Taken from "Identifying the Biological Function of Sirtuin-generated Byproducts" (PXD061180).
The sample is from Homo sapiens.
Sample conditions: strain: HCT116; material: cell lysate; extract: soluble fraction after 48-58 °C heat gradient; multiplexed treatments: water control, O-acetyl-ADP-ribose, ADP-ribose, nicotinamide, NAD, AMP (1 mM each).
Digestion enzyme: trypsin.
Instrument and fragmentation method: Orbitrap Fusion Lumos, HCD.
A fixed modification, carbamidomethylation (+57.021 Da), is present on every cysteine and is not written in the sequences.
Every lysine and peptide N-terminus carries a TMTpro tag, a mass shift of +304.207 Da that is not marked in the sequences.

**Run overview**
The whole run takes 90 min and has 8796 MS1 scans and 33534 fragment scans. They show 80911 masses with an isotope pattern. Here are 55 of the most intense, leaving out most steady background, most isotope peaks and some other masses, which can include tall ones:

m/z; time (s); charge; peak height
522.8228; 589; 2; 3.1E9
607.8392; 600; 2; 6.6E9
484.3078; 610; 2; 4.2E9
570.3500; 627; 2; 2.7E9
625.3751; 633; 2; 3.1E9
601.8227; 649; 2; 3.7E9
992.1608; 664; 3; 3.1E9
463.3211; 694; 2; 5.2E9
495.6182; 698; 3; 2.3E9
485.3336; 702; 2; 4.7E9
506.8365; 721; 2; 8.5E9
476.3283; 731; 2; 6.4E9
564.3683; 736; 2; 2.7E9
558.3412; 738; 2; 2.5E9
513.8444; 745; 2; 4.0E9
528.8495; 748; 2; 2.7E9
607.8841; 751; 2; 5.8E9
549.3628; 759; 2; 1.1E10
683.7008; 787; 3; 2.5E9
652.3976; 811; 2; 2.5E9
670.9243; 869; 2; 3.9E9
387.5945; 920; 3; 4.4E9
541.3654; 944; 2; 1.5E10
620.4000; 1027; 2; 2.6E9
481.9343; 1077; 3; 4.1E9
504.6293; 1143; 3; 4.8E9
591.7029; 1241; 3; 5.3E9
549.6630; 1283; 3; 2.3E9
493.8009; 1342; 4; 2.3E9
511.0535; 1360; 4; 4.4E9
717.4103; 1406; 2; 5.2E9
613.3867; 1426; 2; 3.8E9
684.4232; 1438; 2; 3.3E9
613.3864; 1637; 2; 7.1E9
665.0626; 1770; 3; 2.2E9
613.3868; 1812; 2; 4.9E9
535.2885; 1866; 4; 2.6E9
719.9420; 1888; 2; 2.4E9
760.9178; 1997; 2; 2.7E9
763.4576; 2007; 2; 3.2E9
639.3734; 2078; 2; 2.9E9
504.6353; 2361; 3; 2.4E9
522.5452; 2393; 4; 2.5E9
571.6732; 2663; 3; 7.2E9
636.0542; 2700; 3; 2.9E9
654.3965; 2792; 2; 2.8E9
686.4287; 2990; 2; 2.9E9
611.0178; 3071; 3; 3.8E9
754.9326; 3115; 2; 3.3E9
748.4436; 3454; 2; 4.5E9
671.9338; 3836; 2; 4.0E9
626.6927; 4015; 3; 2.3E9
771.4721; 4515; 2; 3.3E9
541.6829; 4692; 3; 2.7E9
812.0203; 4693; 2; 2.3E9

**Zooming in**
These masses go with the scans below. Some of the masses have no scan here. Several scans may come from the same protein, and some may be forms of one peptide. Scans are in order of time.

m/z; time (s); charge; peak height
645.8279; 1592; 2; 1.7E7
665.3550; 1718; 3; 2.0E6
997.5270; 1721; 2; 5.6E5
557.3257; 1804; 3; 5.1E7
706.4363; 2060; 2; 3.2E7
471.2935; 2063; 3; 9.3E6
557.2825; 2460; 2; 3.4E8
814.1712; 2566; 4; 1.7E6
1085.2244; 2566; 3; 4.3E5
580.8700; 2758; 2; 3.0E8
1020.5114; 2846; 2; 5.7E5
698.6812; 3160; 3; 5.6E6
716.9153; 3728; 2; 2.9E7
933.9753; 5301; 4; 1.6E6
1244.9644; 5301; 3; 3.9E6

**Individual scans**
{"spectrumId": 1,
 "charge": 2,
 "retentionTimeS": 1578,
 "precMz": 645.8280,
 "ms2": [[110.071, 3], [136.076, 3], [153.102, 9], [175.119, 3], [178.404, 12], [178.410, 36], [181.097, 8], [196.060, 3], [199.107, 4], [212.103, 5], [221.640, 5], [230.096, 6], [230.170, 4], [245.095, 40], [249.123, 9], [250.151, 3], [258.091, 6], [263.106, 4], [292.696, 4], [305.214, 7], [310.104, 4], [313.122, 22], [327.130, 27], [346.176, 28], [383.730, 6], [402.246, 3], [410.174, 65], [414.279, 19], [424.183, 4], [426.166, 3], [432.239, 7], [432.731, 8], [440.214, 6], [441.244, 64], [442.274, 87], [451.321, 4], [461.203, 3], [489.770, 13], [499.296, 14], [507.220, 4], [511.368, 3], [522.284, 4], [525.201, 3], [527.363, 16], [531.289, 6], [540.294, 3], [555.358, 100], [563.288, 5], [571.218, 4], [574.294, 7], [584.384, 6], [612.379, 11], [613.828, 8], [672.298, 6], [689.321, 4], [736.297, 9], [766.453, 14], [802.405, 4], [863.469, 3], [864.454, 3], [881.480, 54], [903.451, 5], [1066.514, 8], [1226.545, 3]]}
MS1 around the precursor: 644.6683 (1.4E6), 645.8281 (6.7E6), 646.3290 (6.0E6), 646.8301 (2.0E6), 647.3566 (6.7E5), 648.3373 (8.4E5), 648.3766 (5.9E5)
Peak labels: y2 +M[Oxidation]F 313.122, y3 +P 410.174, y4 +D 525.201, y6 +PN 736.297, b1 +H 442.274, b2 +L 555.358, b4 +PN 766.453, b4++ 383.730, b5 +D 881.480, b5++ 441.244, b6++ +P 489.770, b7++ +M[Oxidation] 563.288, y2-CH4SO 249.123, y3-CH4SO 346.176, y4-CH4SO 461.203, y6-CH4SO 672.298, b5-H2O 863.469, b5-NH3 864.454, b5-H2O++ 432.239, b5-NH3++ 432.731, a1 414.279, a2 527.363, parent-CH4SO++ 613.828, PN internal 212.103, PM[Oxidation] internal 245.095, PND internal 327.130, PNDP internal 424.183, LPND internal 440.214, PNDPM[Oxidation] internal 571.218, Imm-H 110.071, cleaved tag 305.214
Call: HLPNDPM[Oxidation]F (0.99)
Source protein: Citrate synthase, mitochondrial (CS, O75390)

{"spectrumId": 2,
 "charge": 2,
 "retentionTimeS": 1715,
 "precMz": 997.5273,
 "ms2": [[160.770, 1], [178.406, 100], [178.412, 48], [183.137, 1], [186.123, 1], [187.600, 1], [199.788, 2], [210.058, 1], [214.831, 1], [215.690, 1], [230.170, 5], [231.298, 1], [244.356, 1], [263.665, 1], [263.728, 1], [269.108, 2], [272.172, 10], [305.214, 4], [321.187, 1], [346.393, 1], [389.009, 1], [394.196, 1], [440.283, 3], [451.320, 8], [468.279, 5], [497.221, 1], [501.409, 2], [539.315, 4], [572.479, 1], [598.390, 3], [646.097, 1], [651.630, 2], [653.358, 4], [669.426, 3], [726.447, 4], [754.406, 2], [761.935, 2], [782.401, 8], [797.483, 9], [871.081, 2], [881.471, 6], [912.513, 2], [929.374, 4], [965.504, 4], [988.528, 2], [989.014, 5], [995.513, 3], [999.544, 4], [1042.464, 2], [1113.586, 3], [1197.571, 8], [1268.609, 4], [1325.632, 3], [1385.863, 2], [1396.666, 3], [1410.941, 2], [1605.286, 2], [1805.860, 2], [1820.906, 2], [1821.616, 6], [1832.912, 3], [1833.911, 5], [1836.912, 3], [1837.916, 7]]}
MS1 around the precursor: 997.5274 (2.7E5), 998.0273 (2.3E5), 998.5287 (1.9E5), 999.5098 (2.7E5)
Peak labels: y1 +K 451.320, y2 +F 598.390, y3 +A 669.426, y4 +G 726.447, y5 +A 797.483, y6 +D 912.513, y7 +S 999.544, y8 +N 1113.586, b1 +Y 468.279, b2 +A 539.315, b3 +N 653.358, b4 +E 782.401, b5 +V 881.471, b6 +N 995.513, b8 +SD 1197.571, b9 +A 1268.609, b10 +G 1325.632, b11 +A 1396.666, a1 440.283, a4 754.406, parent-H2O++ 988.528, parent-NH3++ 989.014, cleaved tag 305.214
Call: YANEVNSDAGAFK (0.99)
Source protein: Signal recognition particle subunit SRP68 (SRP68, Q9UHB9)

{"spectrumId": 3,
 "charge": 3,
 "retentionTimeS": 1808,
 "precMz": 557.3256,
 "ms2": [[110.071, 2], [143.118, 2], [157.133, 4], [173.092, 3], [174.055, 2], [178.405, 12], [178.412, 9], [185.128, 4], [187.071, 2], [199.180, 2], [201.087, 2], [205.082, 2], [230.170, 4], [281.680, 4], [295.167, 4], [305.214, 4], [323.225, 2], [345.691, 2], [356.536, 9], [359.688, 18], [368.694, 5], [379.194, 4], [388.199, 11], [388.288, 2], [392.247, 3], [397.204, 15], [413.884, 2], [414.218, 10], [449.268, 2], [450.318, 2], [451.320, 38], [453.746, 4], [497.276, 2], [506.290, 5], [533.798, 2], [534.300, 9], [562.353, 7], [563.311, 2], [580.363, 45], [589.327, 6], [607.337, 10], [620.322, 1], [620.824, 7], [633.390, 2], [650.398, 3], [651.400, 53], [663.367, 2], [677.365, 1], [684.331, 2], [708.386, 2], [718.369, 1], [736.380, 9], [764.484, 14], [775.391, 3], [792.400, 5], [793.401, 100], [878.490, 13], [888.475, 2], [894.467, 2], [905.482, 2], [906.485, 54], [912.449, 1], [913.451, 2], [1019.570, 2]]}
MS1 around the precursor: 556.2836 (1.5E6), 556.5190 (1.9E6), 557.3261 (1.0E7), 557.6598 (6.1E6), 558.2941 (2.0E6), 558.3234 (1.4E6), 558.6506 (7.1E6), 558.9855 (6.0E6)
Peak labels: y1 +K 451.320, y2 +E 580.363, y3 +A 651.400, y4 +L 764.484, b1 +S 392.247, b2 +G 449.268, b3 +G 506.290, b4 +T 607.337, b5 +E 736.380, b6 +G 793.401, b7 +L 906.485, b8 +L 1019.570, y2-H2O 562.353, y2-H2O++ 281.680, y3-H2O 633.390, b4-H2O 589.327, b5-H2O 718.369, b6-H2O 775.391, b7-H2O 888.475, a5 708.386, a7 878.490, LA-CO internal 157.133, AE-CO internal 173.092, LA internal 185.128, EG internal 187.071, AE internal 201.087, cleaved tag 305.214
Call: SGGTEGLLAEK (0.99)
Source protein: Signal recognition particle subunit SRP68 (SRP68, Q9UHB9)

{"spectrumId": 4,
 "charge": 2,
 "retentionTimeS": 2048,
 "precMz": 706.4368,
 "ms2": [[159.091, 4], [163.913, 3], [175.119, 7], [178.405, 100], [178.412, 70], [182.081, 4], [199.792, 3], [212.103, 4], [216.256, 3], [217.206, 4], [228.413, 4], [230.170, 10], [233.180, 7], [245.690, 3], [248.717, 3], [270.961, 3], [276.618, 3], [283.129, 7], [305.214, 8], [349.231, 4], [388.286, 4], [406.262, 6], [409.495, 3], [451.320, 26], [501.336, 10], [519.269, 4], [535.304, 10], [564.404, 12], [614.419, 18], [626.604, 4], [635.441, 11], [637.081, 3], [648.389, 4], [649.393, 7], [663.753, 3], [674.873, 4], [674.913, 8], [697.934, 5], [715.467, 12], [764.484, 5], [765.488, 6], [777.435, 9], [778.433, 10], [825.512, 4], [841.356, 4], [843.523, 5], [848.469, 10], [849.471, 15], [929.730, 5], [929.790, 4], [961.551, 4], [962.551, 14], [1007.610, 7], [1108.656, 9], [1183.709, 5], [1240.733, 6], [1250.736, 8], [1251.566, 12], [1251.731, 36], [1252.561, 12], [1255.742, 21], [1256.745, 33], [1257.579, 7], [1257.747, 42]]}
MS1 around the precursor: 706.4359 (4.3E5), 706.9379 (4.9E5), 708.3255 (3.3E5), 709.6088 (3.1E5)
Peak labels: y1 +K 451.320, y2 +L 564.404, y3 +A 635.441, y4 +E 764.484, b1 +T 406.262, b2 +E 535.304, b3 +I 648.389, b4 +E 777.435, b5 +A 848.469, b6 +L 961.551, cleaved tag 305.214
Call: TEIEALK (0.85); or TELEALK (0.05)
I/L variants: identical fragment masses.
Source protein: Keratin, type I cytoskeletal 18 (KRT18, P05783) (or a close relative)

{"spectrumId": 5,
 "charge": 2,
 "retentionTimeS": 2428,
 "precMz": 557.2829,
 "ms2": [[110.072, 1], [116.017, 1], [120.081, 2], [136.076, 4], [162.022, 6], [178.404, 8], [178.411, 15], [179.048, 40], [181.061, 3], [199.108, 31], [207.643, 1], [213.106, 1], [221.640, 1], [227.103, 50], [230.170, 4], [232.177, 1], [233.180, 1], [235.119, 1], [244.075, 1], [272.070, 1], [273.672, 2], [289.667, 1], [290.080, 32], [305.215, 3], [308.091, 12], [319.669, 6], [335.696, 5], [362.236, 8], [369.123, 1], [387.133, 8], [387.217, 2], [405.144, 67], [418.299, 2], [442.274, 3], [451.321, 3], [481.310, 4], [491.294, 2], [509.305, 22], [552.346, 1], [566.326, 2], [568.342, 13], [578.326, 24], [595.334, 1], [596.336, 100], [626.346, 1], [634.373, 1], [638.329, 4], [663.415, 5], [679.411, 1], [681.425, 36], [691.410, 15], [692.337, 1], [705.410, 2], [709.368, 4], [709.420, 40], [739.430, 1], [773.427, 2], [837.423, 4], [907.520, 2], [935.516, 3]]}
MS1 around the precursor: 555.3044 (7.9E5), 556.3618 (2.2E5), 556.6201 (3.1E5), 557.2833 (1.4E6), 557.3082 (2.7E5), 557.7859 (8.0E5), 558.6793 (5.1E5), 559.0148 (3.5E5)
Peak labels: y1 +C 179.048, y2 +E 308.091, y3 +P 405.144, b1 +G 362.236, b2 +F 509.305, b3 +S 596.336, b4 +I 709.420, b6 +PE 935.516, y2-H2O 290.080, y3-H2O 387.133, b2-H2O 491.294, b3-H2O 578.326, b4-H2O 691.410, a2 481.310, a3 568.342, a4 681.425, a6 907.520, PE-CO internal 199.108, PE internal 227.103, Imm-F 120.081, cleaved tag 305.215
Call: GFSIPEC (0.99)
Source protein: Citrate synthase, mitochondrial (CS, O75390)

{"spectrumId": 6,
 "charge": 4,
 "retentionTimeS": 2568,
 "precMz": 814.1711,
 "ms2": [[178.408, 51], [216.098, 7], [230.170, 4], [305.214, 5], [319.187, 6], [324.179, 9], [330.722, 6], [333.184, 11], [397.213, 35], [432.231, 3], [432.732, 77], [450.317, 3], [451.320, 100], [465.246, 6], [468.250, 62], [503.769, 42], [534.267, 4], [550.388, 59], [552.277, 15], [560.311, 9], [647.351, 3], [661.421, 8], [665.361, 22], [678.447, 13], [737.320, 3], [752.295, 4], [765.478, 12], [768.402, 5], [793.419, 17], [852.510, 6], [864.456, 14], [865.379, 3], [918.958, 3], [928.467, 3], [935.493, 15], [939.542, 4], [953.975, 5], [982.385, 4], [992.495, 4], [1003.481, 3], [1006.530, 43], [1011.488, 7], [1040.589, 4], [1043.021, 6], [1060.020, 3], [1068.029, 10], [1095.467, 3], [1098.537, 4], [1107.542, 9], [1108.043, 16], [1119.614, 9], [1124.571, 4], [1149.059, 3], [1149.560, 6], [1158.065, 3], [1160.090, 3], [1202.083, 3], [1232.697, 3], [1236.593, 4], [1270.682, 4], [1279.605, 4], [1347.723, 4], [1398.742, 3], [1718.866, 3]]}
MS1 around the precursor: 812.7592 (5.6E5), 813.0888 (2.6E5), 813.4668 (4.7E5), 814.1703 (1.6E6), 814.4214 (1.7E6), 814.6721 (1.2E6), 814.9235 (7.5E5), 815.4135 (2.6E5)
Peak labels: y1 +K 451.320, y2 +V 550.388, y3 +Q 678.447, y4 +S 765.478, y5 +S 852.510, y6 +S 939.542, y7 +T 1040.589, y9 +TE 1270.682, y10 +Q 1398.742, y11++ +H 768.402, y15++ 953.975, y16++ +D 1011.488, y17++ +L 1068.029, y18++ +I 1124.571, y19++ +A 1160.090, b1 +C 465.246, b2 +S 552.277, b3 +L 665.361, b4 +Q 793.419, b5 +A 864.456, b6 +A 935.493, b7 +A 1006.530, b8 +I 1119.614, b9 +L 1232.697, b10 +D 1347.723, b14 1718.866, b15++ +H 928.467, b16++ +Q 992.495, b17++ +T 1043.021, b18++ +E 1107.542, b19++ +T 1158.065, y3-NH3 661.421, b2-H2O 534.267, b3-H2O 647.351, b18-H2O++ 1098.537, b19-H2O++ 1149.059, b19-NH3++ 1149.560, b21-NH3++ 1236.593, b22-H2O++ 1279.605, SQ internal 216.098, cleaved tag 305.214, b18++ iso1 1108.043
Call: CSLQAAAILDANDAHQTETSSSQVK (0.99)
Source protein: Signal recognition particle subunit SRP68 (SRP68, Q9UHB9)

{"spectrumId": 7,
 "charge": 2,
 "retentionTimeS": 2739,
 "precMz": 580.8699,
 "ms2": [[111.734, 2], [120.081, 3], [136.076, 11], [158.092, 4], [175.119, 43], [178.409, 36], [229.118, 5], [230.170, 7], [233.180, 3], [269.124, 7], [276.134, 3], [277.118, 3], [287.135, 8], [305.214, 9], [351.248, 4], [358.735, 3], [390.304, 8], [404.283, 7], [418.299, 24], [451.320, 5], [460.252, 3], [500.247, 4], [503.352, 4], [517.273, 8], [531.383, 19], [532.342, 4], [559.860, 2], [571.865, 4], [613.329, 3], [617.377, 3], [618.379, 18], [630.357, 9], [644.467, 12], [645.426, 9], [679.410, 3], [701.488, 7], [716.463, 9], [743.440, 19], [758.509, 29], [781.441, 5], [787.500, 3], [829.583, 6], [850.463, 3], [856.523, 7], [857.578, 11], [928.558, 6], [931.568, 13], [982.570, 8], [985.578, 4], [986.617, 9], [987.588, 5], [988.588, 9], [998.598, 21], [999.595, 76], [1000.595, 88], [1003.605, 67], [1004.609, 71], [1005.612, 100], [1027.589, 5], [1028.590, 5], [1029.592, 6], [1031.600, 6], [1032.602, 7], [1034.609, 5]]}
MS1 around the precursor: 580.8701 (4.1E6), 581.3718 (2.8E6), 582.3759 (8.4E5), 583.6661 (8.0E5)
Peak labels: y1 +R 175.119, y4 +LGD 460.252, y5 +G 517.273, y6 +I 630.357, y7 +L 743.440, b1 +L 418.299, b2 +L 531.383, b3 +I 644.467, b4 +G 701.488, b7 +LGD 986.617, y1-NH3 158.092, y5-NH3 500.247, y6-NH3 613.329, a1 390.304, parent-H2O++ 571.865, cleaved tag 305.214
Call: LLIGLGDR (0.75)
Source protein: Stereocilin (STRC, Q7RTU9), if the peptide is right

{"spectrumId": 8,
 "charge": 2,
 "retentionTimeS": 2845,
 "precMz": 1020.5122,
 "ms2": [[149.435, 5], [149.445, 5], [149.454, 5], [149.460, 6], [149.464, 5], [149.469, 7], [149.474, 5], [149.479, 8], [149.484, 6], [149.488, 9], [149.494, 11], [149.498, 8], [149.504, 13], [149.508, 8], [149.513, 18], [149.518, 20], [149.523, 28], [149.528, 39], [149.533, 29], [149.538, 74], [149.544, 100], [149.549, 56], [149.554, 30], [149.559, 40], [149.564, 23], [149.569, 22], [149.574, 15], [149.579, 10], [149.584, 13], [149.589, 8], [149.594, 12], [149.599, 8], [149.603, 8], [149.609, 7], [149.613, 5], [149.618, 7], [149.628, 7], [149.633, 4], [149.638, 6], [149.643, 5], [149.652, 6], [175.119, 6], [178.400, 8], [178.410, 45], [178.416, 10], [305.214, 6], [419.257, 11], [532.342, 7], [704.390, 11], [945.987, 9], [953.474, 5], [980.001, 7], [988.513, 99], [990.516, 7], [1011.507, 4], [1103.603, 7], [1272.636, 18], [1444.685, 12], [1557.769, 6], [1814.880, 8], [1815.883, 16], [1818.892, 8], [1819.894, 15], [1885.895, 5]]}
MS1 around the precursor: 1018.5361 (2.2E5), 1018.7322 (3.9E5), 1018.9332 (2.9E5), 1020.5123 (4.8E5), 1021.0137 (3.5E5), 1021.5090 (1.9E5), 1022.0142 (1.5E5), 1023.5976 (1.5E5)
Peak labels: y1 +R 175.119, b1 +N 419.257, b2 +I 532.342, b4 +GD 704.390, b7 +QSA 990.516, b8 +I 1103.603, y11-CH4SO 1272.636, y13-CH4SO 1444.685, y14-CH4SO 1557.769, parent-CH4SO++ 988.513, parent-H2O++ 1011.507, cleaved tag 305.214
Call: NIGDQSAINELMQM[Oxidation]R (0.35); or NIGDQSAINELM[Oxidation]QMR (0.35)
These differ only in where the modification sits.
Source protein: Signal recognition particle subunit SRP68 (SRP68, Q9UHB9), if the peptide is right

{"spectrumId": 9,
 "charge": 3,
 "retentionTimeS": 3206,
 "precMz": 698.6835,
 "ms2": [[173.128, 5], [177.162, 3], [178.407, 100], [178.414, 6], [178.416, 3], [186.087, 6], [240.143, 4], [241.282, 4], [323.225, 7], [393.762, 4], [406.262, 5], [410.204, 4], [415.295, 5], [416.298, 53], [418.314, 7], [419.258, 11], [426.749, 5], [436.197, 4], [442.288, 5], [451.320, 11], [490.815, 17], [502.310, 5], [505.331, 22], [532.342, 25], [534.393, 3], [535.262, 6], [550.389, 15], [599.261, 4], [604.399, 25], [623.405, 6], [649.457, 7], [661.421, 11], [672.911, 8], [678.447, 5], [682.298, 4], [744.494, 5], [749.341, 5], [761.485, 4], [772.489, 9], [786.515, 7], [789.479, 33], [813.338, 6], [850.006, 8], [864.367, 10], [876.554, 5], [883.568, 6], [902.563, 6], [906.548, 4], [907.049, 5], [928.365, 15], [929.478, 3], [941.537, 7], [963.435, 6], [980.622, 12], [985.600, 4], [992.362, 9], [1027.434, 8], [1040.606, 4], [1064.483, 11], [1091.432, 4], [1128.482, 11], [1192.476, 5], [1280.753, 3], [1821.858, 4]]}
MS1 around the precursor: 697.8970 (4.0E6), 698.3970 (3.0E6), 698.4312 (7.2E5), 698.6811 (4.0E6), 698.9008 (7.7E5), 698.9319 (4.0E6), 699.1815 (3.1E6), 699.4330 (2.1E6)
Peak labels: y4 436.197, y5 +Y 599.261, y8 +DMM[Oxidation] 992.362, y9 +V 1091.432, y10 +T 1192.476, b1 +T 406.262, b2 +V 505.331, b3 +V 604.399, b4 +G 661.421, b5 +Q 789.479, b6 +I 902.563, y5-CH4SO 535.262, y6-CH4SO 682.298, y7-CH4SO 813.338, y8-CH4SO 928.365, y9-CH4SO 1027.434, y10-CH4SO 1128.482, b7-H2O 985.600, a5 761.485
Call: TVVGQITVDMM[Oxidation]YGGM[Oxidation]R (0.50); or TVVGQITVDM[Oxidation]MYGGM[Oxidation]R (0.45)
These differ only in where the modification sits.
Source protein: Citrate synthase, mitochondrial (CS, O75390)

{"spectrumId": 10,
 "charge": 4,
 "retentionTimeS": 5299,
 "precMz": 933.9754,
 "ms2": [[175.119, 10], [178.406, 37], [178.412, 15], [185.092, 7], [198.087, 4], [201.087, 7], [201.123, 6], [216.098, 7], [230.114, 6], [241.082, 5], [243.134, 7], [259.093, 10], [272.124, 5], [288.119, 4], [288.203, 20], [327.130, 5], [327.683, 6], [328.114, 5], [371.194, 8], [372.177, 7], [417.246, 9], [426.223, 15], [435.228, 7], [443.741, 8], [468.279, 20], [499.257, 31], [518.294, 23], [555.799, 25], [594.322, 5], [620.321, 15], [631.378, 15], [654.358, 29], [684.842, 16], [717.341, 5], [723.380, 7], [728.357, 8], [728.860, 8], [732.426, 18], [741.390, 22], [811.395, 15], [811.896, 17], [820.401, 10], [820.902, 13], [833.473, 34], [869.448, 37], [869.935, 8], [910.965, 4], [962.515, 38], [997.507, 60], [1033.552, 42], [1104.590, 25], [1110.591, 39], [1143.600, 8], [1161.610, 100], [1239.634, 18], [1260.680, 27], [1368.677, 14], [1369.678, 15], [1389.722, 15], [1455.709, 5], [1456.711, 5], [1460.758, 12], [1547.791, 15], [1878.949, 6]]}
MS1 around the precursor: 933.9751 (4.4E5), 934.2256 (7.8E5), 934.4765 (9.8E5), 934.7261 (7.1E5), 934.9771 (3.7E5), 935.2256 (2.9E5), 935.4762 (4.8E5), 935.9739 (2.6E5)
Peak labels: y1 +R 175.119, y2 +L 288.203, y3 +E 417.246, y4 +T 518.294, y5 +L 631.378, y6 +T 732.426, y7 +T 833.473, y8 +E 962.515, y9 +A 1033.552, y10 +A 1104.590, y11 +G 1161.610, y12 +V 1260.680, y13 +E 1389.722, y14 +A 1460.758, y15 +S 1547.791, b1 +Y 468.279, b2 +W 654.358, b3 +S 741.390, b4 +Q 869.448, b5 +Q 997.507, b6 +I 1110.591, b7 +E 1239.634, b8 +E 1368.677, b9 +S 1455.709, y11-H2O 1143.600, b3-H2O 723.380, SQ-H2O internal 198.087, AE internal 201.087, TV internal 201.123, SQ internal 216.098, TQ internal 230.114, EE-H2O internal 241.082, IE internal 243.134, EE internal 259.093, AAE internal 272.124, SAE internal 288.119, QIE internal 371.194, IEE internal 372.177, b8 iso1 1369.678, b9 iso1 1456.711
Call: YWSQQIEESTTVVTTQSAEVGAAETTLTELR (0.99)
Source protein: Keratin, type I cytoskeletal 18 (KRT18, P05783) (or a close relative)

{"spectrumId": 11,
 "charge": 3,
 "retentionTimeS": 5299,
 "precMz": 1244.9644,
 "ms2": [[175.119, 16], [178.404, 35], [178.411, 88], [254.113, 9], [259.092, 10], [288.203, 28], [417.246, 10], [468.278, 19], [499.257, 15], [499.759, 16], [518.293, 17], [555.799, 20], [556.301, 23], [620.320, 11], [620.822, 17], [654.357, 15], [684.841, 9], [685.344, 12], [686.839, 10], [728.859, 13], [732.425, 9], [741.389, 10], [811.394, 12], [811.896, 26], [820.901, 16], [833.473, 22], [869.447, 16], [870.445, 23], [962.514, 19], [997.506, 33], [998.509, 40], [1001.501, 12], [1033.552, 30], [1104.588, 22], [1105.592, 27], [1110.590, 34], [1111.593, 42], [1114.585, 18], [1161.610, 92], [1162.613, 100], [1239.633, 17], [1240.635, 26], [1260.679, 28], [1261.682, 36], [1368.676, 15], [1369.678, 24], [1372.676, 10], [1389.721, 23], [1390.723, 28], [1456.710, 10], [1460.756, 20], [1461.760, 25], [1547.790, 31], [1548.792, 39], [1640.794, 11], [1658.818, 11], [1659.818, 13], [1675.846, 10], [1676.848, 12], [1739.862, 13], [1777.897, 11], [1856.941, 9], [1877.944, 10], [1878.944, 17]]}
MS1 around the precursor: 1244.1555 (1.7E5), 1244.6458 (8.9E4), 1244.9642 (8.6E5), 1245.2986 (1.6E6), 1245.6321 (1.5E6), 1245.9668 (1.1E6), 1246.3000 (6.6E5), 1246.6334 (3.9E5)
The same neutral mass as scan 10, in a different charge state and at about the same time. Recurring here: scan 10's y8, y9, y10, y11, y12, y13, y14 and y15.
Peak labels: y1 +R 175.119, y2 +L 288.203, y3 +E 417.246, y4 +T 518.293, y6 +TL 732.425, y7 +T 833.473, y8 +E 962.514, y9 +A 1033.552, y10 +A 1104.588, y11 +G 1161.610, y12 +V 1260.679, y13 +E 1389.721, y14 +A 1460.756, y15 +S 1547.790, y16 +Q 1675.846, y18 +TT 1877.944, b1 +Y 468.278, b2 +W 654.357, b3 +S 741.389, b4 +Q 869.447, b5 +Q 997.506, b6 +I 1110.590, b7 +E 1239.633, b8 +E 1368.676, y16-NH3 1658.818, EE internal 259.092, b5 iso1 998.509, y10 iso1 1105.592, b6 iso1 1111.593, y11 iso1 1162.613, y12 iso1 1261.682, b8 iso1 1369.678, y13 iso1 1390.723, y14 iso1 1461.760, y15 iso1 1548.792, y16-NH3 iso1 1659.818, y16 iso1 1676.848, y18 iso1 1878.944
Call: YWSQQIEESTTVVTTQSAEVGAAETTLTELR (0.99)
Source protein: Keratin, type I cytoskeletal 18 (KRT18, P05783) (or a close relative)

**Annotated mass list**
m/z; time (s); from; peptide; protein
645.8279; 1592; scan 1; HLPNDPM[Oxidation]F; CS
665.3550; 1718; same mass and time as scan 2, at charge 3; YANEVNSDAGAFK; SRP68
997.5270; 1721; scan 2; YANEVNSDAGAFK; SRP68
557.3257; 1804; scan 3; SGGTEGLLAEK; SRP68
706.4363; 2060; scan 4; TEIEALK; KRT18 (or a close relative)
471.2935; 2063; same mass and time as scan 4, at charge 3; TEIEALK; KRT18 (or a close relative)
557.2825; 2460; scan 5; GFSIPEC; CS
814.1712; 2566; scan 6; CSLQAAAILDANDAHQTETSSSQVK; SRP68
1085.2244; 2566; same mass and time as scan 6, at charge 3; CSLQAAAILDANDAHQTETSSSQVK; SRP68
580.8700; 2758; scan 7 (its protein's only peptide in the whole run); LLIGLGDR (uncertain); STRC, if the peptide is right (rests on one peptide)
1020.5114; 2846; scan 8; NIGDQSAINELMQM[Oxidation]R (only a guess); SRP68, if the peptide is right
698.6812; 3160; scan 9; TVVGQITVDMM[Oxidation]YGGM[Oxidation]R (site uncertain); CS
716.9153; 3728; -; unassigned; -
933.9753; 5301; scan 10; YWSQQIEESTTVVTTQSAEVGAAETTLTELR; KRT18 (or a close relative)
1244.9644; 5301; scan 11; YWSQQIEESTTVVTTQSAEVGAAETTLTELR; KRT18 (or a close relative)

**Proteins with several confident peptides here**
- Scans 1, 5 and 9: 3 peptides of Citrate synthase, mitochondrial (CS, O75390). These scans cover residues 58-73, 95-101 and 367-374 of its 466 residues.
- Scans 2, 3 and 6: 3 peptides of Signal recognition particle subunit SRP68 (SRP68, Q9UHB9). These scans cover residues 267-277, 492-504 and 525-549 of its 627 residues. Scan 8 may belong here too.
- Scans 4, 10 and 11: 2 peptides of Keratin, type I cytoskeletal 18 (KRT18, P05783). These scans cover residues 201-207 and 270-300 of its 430 residues. 1 of the peptides could also come from a close relative.